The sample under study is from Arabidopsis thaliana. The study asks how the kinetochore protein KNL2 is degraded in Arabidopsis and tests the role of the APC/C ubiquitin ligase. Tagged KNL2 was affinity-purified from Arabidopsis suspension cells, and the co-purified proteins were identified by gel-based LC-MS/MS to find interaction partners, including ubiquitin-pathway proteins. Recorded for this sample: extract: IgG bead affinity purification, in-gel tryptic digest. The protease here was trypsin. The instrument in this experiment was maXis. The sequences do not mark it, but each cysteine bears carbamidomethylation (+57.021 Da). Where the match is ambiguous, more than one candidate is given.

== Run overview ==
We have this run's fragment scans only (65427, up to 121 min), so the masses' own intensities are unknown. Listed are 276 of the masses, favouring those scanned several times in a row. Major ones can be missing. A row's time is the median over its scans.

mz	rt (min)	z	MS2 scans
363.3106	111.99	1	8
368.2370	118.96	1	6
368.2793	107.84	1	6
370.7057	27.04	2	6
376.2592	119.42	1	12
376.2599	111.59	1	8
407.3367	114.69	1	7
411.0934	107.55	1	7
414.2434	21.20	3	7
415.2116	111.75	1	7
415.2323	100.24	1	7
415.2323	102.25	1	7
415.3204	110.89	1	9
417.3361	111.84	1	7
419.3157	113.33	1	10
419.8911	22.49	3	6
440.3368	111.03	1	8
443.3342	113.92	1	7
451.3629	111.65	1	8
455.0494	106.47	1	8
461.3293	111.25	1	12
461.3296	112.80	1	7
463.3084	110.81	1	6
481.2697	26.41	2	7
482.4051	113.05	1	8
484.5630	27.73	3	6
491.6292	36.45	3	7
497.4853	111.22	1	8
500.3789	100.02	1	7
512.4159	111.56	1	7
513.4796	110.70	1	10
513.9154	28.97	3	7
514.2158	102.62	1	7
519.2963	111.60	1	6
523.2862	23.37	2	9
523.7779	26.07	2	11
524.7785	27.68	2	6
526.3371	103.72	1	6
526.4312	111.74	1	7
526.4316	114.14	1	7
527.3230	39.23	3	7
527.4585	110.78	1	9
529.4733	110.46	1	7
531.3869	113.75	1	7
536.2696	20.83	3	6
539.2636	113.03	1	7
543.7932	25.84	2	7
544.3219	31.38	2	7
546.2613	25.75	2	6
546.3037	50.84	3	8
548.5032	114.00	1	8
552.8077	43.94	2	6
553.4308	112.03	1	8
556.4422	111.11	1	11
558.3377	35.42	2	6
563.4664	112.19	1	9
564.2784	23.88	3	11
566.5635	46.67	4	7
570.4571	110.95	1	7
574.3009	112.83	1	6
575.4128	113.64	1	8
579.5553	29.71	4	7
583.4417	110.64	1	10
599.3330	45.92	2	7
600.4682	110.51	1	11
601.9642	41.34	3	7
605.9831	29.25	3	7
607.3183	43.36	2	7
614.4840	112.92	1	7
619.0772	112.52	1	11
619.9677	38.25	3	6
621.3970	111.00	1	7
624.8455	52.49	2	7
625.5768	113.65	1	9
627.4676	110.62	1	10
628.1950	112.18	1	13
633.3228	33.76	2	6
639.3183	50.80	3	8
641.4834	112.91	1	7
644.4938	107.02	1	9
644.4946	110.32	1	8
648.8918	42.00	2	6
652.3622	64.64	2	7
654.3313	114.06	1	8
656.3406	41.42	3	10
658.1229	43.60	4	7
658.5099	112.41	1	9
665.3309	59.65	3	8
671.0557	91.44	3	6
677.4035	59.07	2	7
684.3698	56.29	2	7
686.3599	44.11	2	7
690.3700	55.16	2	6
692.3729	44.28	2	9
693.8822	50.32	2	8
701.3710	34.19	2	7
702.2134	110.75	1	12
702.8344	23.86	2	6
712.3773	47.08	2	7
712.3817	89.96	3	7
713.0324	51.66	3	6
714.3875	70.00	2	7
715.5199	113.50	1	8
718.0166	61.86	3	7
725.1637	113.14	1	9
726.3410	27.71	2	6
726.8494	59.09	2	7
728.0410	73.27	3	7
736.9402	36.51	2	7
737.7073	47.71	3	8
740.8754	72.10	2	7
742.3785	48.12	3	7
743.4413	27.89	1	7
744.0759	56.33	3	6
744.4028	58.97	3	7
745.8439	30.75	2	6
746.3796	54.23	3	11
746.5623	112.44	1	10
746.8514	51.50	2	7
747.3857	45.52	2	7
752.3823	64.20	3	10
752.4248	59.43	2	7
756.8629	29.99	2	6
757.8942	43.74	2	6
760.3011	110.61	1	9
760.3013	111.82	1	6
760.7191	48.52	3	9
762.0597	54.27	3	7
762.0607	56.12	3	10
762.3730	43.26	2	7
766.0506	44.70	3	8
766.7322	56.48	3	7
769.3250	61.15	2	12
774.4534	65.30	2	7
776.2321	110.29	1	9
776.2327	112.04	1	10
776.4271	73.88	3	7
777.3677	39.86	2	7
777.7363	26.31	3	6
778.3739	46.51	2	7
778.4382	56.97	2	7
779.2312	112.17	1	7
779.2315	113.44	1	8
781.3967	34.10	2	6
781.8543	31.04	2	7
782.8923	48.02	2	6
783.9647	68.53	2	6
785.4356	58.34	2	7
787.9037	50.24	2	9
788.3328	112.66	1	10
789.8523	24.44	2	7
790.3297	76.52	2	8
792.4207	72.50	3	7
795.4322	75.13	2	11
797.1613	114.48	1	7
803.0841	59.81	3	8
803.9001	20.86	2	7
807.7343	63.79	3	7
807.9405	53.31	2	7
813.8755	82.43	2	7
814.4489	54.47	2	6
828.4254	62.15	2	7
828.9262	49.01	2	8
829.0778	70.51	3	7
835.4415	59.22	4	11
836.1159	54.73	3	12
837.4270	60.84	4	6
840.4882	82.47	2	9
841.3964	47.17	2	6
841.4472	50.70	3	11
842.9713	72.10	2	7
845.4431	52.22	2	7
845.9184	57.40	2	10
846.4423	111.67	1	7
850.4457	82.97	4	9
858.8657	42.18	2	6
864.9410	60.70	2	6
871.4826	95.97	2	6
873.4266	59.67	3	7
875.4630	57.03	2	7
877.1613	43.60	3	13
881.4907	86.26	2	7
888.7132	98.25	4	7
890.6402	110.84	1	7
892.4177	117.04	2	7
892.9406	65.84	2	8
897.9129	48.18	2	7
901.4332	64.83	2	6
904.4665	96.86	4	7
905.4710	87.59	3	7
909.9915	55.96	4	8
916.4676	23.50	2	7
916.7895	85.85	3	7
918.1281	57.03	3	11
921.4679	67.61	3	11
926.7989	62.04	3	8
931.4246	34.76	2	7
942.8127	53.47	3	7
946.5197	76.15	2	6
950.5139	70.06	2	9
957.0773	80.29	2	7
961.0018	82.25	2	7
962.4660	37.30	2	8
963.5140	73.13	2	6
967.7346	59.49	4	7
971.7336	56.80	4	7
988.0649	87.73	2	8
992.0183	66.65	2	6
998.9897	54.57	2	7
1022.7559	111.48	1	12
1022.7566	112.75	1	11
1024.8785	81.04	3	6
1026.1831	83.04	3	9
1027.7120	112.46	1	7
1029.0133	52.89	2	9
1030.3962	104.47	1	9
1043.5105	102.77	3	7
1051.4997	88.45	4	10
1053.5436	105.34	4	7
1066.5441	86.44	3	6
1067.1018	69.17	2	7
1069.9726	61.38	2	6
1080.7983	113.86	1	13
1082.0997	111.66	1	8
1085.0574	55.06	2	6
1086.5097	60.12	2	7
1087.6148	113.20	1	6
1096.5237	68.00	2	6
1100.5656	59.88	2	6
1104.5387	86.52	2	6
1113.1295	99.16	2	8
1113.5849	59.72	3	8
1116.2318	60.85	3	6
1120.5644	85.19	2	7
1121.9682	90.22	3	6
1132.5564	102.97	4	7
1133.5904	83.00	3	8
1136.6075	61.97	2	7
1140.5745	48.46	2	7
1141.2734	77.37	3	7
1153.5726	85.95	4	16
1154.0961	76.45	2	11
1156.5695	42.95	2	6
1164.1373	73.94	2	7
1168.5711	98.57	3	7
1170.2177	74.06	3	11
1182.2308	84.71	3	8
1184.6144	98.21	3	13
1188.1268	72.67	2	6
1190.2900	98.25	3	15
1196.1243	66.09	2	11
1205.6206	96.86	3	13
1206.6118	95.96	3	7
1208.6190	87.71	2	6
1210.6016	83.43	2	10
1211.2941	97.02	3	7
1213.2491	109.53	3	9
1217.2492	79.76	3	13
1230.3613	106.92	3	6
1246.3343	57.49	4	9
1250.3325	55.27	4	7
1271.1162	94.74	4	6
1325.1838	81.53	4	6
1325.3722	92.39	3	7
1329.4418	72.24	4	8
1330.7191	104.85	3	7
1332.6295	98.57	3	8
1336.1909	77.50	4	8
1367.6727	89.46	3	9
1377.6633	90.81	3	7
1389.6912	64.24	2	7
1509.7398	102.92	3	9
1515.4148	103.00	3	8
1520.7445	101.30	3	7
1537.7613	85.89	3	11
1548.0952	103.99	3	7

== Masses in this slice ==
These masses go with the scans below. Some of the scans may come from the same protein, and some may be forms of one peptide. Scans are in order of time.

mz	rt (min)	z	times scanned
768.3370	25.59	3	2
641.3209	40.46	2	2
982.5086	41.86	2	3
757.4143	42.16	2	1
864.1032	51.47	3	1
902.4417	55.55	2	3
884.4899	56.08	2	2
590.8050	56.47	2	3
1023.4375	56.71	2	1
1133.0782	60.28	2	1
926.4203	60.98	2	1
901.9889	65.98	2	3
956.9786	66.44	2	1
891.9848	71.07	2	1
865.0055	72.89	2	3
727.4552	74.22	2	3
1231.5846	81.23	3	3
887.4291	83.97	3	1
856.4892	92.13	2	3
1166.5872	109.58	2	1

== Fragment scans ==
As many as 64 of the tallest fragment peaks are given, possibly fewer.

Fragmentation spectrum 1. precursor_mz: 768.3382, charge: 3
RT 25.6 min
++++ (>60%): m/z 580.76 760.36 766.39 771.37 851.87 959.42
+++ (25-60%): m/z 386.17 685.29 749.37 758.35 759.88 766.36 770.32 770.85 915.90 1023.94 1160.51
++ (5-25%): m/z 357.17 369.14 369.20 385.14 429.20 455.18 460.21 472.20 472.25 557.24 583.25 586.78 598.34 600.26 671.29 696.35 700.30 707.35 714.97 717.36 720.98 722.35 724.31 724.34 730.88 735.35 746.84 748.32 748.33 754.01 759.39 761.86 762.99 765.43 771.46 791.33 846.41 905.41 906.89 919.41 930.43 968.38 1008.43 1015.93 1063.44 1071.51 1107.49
Marked peaks:
369.20: y3
460.21: y8^2+
1160.51: y11
580.76: y11^2+
851.87: y16^2+
915.90: y17^2+
959.42: y18^2+
1023.94: y19^2+
720.98: y20^3+
386.17: b4
700.30: y13-H2O^2+
906.89: y17-H2O^2+
369.14: b4-NH3
455.18: b5-H2O
583.25: b6-H2O
Candidate sequences:
1) AANESQGDLQEPGSFSNSDHGR (0.90)
Source protein: BEACH domain-containing protein C2 (BCHC2, F4IG73)

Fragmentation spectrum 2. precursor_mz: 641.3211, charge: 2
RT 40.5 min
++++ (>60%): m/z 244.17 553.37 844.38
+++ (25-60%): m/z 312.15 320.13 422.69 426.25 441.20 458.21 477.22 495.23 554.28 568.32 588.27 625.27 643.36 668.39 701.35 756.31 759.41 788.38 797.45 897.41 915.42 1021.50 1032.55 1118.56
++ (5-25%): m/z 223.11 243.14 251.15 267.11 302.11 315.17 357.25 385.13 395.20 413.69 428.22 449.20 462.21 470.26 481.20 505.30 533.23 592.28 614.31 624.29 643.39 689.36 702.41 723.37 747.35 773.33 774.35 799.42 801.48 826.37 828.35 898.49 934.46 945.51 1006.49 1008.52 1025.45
Marked peaks:
244.17: y2
357.25: y3
553.37: y5
668.39: y6
797.45: y7
1118.56: y10
320.13: b3-H2O
223.11: a2
441.20: internal EDPV
Candidate sequences:
1) YSSFEDPVIPK (0.99)
Source protein: BEACH domain-containing protein C2 (BCHC2, F4IG73)

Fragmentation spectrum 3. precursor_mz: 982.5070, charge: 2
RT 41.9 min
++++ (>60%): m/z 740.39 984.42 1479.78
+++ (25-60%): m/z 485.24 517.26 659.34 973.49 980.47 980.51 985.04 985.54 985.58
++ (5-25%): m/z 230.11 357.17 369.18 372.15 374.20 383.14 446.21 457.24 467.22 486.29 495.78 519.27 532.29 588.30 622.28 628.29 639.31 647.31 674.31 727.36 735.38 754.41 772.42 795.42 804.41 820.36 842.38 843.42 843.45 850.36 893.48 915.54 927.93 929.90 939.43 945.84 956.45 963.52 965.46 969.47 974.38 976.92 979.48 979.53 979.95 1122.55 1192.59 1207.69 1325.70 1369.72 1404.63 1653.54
Marked peaks:
517.26: y5
588.30: y6
659.34: y7
772.42: y8
843.45: y9
1325.70: y14
1479.78: y16
740.39: y16^2+
804.41: y17^2+
357.17: b3
485.24: b4
639.31: b6
1192.59: b12
754.41: y8-H2O
795.42: y17-H2O^2+
467.22: b4-H2O
622.28: b6-NH3
457.24: a4
973.49: p-H2O^2+
372.15: internal NEQ
Candidate sequences:
1) INEQPGPSNALALAAPEGSK (0.90)
Source protein: hypothetical protein (AXX17_At4g18600, A0A178V324)

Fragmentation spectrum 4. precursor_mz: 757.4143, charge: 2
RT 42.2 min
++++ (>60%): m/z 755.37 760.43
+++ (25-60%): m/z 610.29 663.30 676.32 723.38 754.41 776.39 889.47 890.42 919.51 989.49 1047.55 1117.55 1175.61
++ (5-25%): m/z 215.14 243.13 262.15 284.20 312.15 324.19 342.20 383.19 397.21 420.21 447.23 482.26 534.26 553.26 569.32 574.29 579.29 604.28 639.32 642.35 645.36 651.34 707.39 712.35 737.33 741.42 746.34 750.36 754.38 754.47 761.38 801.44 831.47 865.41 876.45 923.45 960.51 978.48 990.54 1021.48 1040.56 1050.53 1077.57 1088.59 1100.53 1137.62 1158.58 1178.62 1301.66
Marked peaks:
420.21: y4
890.42: y8
989.49: y9
1117.55: y10
1301.66: y12
651.34: y12^2+
284.20: b3
1100.53: y10-NH3
Candidate sequences:
1) LVAIQVNDLQTGDK (0.99)
Source protein: DNA-directed RNA polymerase IV subunit 1 (NRPD1, Q9LQ02)

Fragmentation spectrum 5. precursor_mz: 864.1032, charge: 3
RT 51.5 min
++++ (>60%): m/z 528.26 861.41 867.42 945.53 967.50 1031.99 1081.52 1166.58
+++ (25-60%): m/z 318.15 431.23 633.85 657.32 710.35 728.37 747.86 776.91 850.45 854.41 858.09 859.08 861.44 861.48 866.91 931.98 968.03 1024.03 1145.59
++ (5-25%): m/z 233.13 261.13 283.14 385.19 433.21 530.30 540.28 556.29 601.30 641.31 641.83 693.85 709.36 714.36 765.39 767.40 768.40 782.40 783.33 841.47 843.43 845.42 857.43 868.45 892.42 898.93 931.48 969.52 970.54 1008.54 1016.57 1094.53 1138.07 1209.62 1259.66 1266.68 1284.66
Marked peaks:
528.26: y4
728.37: y6
841.47: y7
1266.68: y11
633.85: y11^2+
776.91: y14^2+
850.45: y15^2+
931.98: y16^2+
967.50: y17^2+
1024.03: y18^2+
1145.59: y20^2+
1209.62: y21^2+
657.32: b6
768.40: y14-NH3^2+
283.14: b3-H2O
710.35: b7-H2O
858.09: p-H2O^3+
Candidate sequences:
1) ATQDQIAYFGQTPSQLLTVPHM[Oxidation]K (0.99)
Source protein: BEACH domain-containing protein C2 (BCHC2, F4IG73)

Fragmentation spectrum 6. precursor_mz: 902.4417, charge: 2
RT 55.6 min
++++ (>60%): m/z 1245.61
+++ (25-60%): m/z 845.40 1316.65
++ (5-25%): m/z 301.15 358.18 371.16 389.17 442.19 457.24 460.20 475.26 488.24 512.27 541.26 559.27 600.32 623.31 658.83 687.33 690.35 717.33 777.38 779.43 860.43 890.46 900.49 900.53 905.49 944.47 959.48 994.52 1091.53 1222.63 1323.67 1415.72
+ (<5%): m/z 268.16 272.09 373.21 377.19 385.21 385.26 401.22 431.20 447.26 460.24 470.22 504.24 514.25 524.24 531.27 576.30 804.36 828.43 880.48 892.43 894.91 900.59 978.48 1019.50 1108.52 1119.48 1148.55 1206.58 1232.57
Marked peaks:
845.40: y7
944.47: y8
1091.53: y9
1148.55: y10
1245.61: y11
623.31: y11^2+
1316.65: y12
658.83: y12^2+
1415.72: y13
389.17: b4
488.24: b5
559.27: b6
959.48: b10
272.09: b3-H2O
371.16: b4-H2O
470.22: b5-H2O
541.26: b6-H2O
460.24: a5
268.16: internal VAP
373.21: internal SSVV
401.22: internal PGFV
Candidate sequences:
1) DSSVVAPGFVPSELDER (0.90)
Source protein: BEACH domain-containing protein C2 (BCHC2, F4IG73)

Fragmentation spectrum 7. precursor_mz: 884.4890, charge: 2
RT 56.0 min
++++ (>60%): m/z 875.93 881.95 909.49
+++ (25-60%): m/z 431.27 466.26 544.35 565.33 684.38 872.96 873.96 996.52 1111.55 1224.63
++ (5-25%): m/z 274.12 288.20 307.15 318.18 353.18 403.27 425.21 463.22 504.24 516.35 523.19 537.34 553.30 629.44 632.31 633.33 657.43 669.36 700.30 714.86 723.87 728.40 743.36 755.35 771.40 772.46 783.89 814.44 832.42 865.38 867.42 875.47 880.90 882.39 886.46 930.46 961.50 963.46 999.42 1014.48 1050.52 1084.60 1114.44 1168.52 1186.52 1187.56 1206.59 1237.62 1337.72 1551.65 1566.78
Marked peaks:
684.38: y6
909.49: y8
996.52: y9
1111.55: y10
1224.63: y11
1337.72: y12
669.36: y12^2+
771.40: y14^2+
431.27: b4
544.35: b5
657.43: b6
772.46: b7
1084.60: b10
403.27: a4
516.35: a5
629.44: a6
875.47: p-H2O^2+
318.18: internal LGF
Candidate sequences:
1) LLGFIIDSPQPNQVAR (0.90)
Source protein: a variant or close relative of BEACH domain-containing protein C2 (BCHC2, F4IG73)

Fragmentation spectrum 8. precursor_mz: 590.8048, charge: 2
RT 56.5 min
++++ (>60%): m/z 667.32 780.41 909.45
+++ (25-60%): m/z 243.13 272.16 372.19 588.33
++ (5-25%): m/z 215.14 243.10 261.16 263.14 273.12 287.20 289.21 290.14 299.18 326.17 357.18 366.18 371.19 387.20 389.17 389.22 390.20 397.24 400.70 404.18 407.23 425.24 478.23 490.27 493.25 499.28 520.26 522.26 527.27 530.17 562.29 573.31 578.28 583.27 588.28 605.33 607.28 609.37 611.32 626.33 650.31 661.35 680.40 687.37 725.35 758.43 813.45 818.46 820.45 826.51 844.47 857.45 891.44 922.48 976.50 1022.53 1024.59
Marked peaks:
290.14: y2
389.22: y3
520.26: y4
667.32: y5
780.41: y6
909.45: y7
1022.53: y8
272.16: b3
661.35: b6
273.12: y2-NH3
372.19: y3-NH3
650.31: y5-NH3
891.44: y7-H2O
390.20: internal ELF
Candidate sequences:
1) SALELFMVDR (0.99)
Source protein: BEACH domain-containing protein C2 (BCHC2, F4IG73) (or a close relative)

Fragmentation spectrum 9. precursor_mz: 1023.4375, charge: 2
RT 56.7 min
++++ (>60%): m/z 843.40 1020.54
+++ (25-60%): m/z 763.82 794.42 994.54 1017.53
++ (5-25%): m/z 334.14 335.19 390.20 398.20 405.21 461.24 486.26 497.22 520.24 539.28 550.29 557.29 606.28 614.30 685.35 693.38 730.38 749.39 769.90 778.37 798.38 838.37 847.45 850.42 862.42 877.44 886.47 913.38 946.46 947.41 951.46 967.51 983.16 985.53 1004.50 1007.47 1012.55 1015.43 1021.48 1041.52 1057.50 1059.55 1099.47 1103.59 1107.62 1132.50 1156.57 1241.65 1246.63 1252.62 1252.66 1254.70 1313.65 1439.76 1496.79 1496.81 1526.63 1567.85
Marked peaks:
606.28: y6
913.38: y8
1099.47: y9
1526.63: y13
763.82: y13^2+
405.21: b4
520.24: b5
947.41: b9
Candidate sequences:
1) SVAFDPSNEWFCTGSADR (0.90)
Source protein: hypothetical protein (AXX17_At4g18600, A0A178V324) (or a close relative)

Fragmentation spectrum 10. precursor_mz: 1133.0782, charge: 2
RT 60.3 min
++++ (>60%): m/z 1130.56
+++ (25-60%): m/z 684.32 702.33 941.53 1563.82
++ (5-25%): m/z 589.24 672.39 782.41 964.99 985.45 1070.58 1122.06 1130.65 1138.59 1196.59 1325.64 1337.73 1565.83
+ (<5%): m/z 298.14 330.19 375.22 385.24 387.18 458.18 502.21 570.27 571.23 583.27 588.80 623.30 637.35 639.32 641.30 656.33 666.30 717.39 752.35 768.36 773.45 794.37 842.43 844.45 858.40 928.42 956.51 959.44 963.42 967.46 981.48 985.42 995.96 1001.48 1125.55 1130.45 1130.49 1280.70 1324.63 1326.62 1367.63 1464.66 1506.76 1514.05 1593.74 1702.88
Marked peaks:
375.22: y3
672.39: y6
773.45: y7
941.53: y9
1070.58: y10
1280.70: y12
1337.73: y13
1563.82: y15
782.41: y15^2+
502.21: b5
589.24: b6
702.33: b7
928.42: b9
985.45: b10
1324.63: b13
571.23: b6-H2O
684.32: b7-H2O
298.14: internal EPA
623.30: internal PEGPIE
1325.64: b13 13C
Candidate sequences:
1) DIGDTSLPEGPIEPATPLSEVK (0.90)
Source protein: Glycylpeptide N-tetradecanoyltransferase 1 (NMT1, Q9LTR9)

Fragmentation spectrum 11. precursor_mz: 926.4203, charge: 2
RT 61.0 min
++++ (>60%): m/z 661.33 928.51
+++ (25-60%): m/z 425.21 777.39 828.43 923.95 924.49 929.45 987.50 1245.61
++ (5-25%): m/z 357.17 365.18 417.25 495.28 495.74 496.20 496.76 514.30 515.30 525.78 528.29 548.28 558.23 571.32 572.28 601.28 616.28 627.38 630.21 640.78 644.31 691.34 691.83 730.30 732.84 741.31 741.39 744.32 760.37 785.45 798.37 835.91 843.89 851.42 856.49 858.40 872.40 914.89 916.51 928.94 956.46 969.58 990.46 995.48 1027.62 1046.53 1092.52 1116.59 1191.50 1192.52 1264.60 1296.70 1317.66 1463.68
Marked peaks:
365.18: y3
661.33: y6
730.30: b9
1191.50: b12
644.31: y6-NH3
Candidate sequences:
1) GPASSGTGDWQFPQAQAF (0.60)
2) something unlisted (0.40)
Source protein: BEACH domain-containing protein C2 (BCHC2, F4IG73), if the peptide is right

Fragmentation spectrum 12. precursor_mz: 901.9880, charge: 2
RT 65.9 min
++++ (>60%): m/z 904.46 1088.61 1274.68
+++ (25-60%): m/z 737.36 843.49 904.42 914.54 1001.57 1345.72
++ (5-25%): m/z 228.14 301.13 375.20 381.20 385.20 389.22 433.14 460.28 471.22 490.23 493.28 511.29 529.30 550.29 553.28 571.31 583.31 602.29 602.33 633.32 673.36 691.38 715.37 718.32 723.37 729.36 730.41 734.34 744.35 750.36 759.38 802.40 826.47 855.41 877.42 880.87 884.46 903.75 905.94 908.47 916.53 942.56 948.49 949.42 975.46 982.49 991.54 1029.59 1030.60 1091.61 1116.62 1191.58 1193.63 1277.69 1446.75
Marked peaks:
460.28: y4
914.54: y8
1001.57: y9
1088.61: y10
1274.68: y11
1345.72: y12
673.36: y12^2+
1446.75: y13
529.30: b6
715.37: b7
802.40: b8
511.29: b6-H2O
385.20: internal SSPL
Candidate sequences:
1) AAITTAWSSPLMLALEK (0.90)
Source protein: BEACH domain-containing protein C2 (BCHC2, F4IG73)

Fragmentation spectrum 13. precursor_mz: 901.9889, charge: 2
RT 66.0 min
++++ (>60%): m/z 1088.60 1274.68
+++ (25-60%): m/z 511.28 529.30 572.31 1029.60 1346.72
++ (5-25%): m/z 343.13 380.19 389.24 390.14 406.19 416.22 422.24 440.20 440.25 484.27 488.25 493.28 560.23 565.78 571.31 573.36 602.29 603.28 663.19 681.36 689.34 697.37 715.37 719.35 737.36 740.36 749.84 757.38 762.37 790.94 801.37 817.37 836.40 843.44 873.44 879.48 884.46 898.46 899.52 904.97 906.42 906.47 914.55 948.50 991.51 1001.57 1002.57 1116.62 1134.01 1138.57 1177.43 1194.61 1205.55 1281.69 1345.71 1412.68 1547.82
The same precursor as scan 12 and at about the same time. Recurring here: scan 12's b6, b7, y8, y9, y10, y11 and y12.
Marked peaks:
389.24: y3
573.36: y5
914.55: y8
1001.57: y9
1088.60: y10
1274.68: y11
1345.71: y12
1547.82: y14
529.30: b6
715.37: b7
440.25: b5-H2O
511.28: b6-H2O
697.37: b7-H2O
1346.72: y12 13C
Candidate sequences:
1) AAITTAWSSPLMLALEK (0.99)
Source protein: BEACH domain-containing protein C2 (BCHC2, F4IG73)

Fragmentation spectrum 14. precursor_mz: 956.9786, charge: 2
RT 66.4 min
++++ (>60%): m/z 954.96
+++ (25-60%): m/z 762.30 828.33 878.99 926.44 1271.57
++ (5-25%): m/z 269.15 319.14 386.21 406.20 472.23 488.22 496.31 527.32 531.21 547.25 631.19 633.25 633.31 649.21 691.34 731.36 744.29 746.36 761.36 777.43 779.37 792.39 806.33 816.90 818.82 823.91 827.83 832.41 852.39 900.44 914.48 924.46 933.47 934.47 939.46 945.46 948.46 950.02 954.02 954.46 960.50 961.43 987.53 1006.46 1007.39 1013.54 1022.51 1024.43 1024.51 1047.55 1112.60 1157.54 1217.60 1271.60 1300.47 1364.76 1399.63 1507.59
Marked peaks:
779.37: y7
926.44: y8
1271.57: y11
1399.63: y12
900.44: y16^2+
987.53: b9
761.36: y7-H2O
496.31: b5-H2O
948.46: p-NH3^2+
Candidate sequences:
1) LLSSLQDMVFTEATAMR (0.90)
Source protein: BEACH domain-containing protein C2 (BCHC2, F4IG73) (or a close relative)

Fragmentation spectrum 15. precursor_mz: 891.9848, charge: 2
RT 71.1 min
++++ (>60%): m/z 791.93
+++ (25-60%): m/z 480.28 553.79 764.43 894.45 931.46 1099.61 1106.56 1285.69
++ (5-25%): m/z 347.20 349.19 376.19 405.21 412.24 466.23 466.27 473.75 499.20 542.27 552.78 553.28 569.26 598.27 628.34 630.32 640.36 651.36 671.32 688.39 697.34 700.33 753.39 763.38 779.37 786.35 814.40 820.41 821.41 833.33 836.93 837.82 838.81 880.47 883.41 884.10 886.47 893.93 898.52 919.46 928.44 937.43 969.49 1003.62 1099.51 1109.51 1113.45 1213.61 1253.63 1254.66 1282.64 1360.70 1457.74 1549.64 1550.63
Marked peaks:
688.39: y6
898.52: y8
1099.61: y10
1285.69: y11
791.93: y14^2+
480.28: b5-H2O
753.39: b7-H2O
Candidate sequences:
1) SLPTVWSNPLIDALEK (0.90)
Source protein: a variant or close relative of BEACH domain-containing protein C2 (BCHC2, F4IG73)

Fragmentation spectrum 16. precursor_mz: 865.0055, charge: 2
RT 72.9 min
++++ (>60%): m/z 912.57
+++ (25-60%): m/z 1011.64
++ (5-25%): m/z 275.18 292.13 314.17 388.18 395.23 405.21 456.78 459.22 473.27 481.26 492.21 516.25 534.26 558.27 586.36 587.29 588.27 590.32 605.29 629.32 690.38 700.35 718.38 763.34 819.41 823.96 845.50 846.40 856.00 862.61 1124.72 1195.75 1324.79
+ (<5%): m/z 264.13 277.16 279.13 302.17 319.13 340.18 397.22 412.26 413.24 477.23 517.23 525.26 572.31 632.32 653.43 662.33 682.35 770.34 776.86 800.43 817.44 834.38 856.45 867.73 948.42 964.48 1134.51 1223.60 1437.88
Marked peaks:
912.57: y8
456.78: y8^2+
1011.64: y9
1124.72: y10
1195.75: y11
1324.79: y12
1437.88: y13
292.13: b2
405.21: b3
534.26: b4
605.29: b5
718.38: b6
817.44: b7
388.18: b3-NH3
516.25: b4-H2O
517.23: b4-NH3
588.27: b5-NH3
690.38: a6
856.00: p-H2O^2+
277.16: internal YI
314.17: internal IEA
413.24: internal EAIV
477.23: internal YIEA
Candidate sequences:
1) QYIEAIVPPFIAVLR (0.90)
Source protein: BEACH domain-containing protein C2 (BCHC2, F4IG73)

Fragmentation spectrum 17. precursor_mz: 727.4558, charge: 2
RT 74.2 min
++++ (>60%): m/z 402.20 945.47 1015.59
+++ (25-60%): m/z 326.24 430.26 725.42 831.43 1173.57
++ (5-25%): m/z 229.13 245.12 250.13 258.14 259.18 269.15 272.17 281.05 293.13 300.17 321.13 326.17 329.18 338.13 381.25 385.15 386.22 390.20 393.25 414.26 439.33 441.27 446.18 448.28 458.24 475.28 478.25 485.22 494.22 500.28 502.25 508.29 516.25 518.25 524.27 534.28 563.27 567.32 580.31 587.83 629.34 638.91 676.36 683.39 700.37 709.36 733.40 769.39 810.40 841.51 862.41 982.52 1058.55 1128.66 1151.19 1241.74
Marked peaks:
430.26: y4
1015.59: y9
508.29: y9^2+
1128.66: y10
1241.74: y11
326.24: b3
439.33: b4
Candidate sequences:
1) LVLIPFLLDSPVK (0.65)
2) something unlisted (0.35)
Source protein: DNA-directed RNA polymerase IV subunit 1 (NRPD1, Q9LQ02), if the peptide is right

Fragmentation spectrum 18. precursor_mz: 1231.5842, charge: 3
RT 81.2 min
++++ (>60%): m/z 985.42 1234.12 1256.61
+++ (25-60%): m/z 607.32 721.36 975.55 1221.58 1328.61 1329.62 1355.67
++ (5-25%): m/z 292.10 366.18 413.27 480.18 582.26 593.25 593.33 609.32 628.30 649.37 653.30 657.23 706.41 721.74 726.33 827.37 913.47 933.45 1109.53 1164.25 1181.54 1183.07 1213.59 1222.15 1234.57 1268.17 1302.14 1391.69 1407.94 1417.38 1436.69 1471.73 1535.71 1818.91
Marked peaks:
607.32: y5
721.36: y6
1183.07: y21^2+
1256.61: y22^2+
480.18: b4
593.25: b5
985.42: b8
1181.54: b10
1328.61: b11
1329.62: b11 13C
Candidate sequences:
1) SYNDITQYPVFPWIISDNSSESLDLSNPSTFR (0.60)
2) something unlisted (0.40)
Source protein: BEACH domain-containing protein C2 (BCHC2, F4IG73), if the peptide is right

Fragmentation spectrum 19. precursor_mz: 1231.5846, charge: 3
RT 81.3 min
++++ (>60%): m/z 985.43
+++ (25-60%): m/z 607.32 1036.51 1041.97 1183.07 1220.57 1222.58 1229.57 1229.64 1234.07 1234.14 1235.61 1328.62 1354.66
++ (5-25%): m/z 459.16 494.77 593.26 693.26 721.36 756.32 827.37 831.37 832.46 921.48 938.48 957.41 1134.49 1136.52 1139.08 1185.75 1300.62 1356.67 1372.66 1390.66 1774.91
Marked peaks:
607.32: y5
721.36: y6
921.48: y8
1036.51: y9
1183.07: y21^2+
1354.66: y24^2+
593.26: b5
985.43: b8
1328.62: b11
1300.62: a11
Candidate sequences:
1) SYNDITQYPVFPWIISDNSSESLDLSNPSTFR (0.60)
2) something unlisted (0.40)
Source protein: BEACH domain-containing protein C2 (BCHC2, F4IG73), if the peptide is right

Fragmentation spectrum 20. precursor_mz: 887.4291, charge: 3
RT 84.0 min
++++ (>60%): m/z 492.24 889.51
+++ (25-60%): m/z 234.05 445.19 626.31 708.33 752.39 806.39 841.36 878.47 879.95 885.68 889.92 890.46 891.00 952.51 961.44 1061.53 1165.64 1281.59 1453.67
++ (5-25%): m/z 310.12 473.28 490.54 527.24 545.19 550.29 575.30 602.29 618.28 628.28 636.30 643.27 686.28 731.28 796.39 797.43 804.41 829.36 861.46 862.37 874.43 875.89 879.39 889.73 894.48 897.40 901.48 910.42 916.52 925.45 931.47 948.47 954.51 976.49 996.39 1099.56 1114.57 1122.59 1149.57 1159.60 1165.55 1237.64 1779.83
Marked peaks: none made
Candidate sequences: not identified

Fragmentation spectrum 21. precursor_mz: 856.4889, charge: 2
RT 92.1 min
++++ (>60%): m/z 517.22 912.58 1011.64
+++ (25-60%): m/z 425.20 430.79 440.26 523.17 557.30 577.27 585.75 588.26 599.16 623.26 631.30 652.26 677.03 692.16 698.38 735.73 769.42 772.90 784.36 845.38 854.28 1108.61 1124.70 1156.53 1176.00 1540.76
Against scan 16, this peptide measures about 17.03 Da lighter. Shared peaks include scan 16's y8, y9 and y10. Moved by the same mass: that scan's b4 to 517.22, b5 to 588.26.
Marked peaks:
912.58: y8
1011.64: y9
1124.70: y10
517.22: b4
588.26: b5
Candidate sequences:
1) [Gln->pyro-Glu]-QYIEAIVPPFIAVLR (0.90)
Source protein: BEACH domain-containing protein C2 (BCHC2, F4IG73)

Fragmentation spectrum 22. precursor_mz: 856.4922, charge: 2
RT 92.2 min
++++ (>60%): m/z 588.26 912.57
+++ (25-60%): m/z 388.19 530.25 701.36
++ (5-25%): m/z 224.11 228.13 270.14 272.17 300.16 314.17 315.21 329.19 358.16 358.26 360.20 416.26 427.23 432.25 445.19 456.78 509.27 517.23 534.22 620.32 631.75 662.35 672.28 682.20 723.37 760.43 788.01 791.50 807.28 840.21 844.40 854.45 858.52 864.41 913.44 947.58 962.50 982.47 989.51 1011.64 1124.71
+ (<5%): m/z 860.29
Same precursor as scan 21 and at about the same time. Shared peaks include that scan's b4, b5, y8, y9 and y10.
Marked peaks:
912.57: y8
456.78: y8^2+
1011.64: y9
1124.71: y10
388.19: b3
517.23: b4
588.26: b5
701.36: b6
360.20: a3
Candidate sequences:
1) [Gln->pyro-Glu]-QYIEAIVPPFIAVLR (0.90)
Source protein: BEACH domain-containing protein C2 (BCHC2, F4IG73)

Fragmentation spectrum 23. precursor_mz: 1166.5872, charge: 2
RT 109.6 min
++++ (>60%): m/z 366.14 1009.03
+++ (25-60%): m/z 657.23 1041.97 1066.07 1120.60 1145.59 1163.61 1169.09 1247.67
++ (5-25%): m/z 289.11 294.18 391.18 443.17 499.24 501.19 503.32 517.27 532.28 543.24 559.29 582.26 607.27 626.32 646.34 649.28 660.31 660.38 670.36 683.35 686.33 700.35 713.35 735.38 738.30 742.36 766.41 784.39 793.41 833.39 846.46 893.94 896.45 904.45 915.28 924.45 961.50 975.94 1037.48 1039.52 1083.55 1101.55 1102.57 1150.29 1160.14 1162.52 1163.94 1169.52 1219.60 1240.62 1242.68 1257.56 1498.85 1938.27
Marked peaks: none made
Candidate sequences: unidentified

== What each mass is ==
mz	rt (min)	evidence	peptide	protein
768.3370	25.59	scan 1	AANESQGDLQEPGSFSNSDHGR	BCHC2
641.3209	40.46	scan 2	YSSFEDPVIPK	BCHC2
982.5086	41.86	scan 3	INEQPGPSNALALAAPEGSK	hypothetical protein (A0A178V324)
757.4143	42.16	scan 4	LVAIQVNDLQTGDK	NRPD1
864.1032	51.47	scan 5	ATQDQIAYFGQTPSQLLTVPHM[Oxidation]K	BCHC2
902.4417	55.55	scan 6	DSSVVAPGFVPSELDER	BCHC2
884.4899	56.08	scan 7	LLGFIIDSPQPNQVAR	a variant or close relative of BCHC2
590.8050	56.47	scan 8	SALELFMVDR	BCHC2 (or a close relative)
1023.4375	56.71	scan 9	SVAFDPSNEWFCTGSADR	hypothetical protein (A0A178V324) (or a close relative)
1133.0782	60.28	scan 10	DIGDTSLPEGPIEPATPLSEVK	NMT1
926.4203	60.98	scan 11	GPASSGTGDWQFPQAQAF (uncertain)	BCHC2, if the peptide is right
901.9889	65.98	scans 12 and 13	AAITTAWSSPLMLALEK	BCHC2
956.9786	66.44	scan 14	LLSSLQDMVFTEATAMR	BCHC2 (or a close relative)
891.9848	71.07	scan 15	SLPTVWSNPLIDALEK	a variant or close relative of BCHC2
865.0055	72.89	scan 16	QYIEAIVPPFIAVLR	BCHC2
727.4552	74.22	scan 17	LVLIPFLLDSPVK (uncertain)	NRPD1, if the peptide is right
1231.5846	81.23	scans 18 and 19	SYNDITQYPVFPWIISDNSSESLDLSNPSTFR (uncertain)	BCHC2, if the peptide is right
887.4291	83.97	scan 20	not assigned	-
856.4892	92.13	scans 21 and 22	[Gln->pyro-Glu]-QYIEAIVPPFIAVLR	BCHC2
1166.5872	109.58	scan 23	not assigned	-

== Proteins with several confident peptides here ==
- Scans 1, 2, 5, 6, 7, 8, 12, 13, 14, 15, 16, 21 and 22: 10 peptides of BEACH domain-containing protein C2 (BCHC2, F4IG73) or of its close relatives. Scans 11, 18 and 19 may belong here too.
- Scans 3 and 9: 2 peptides of hypothetical protein (AXX17_At4g18600, A0A178V324). These scans cover residues 75-94 and 181-198 of its 486 residues. 1 of the peptides could also come from a close relative.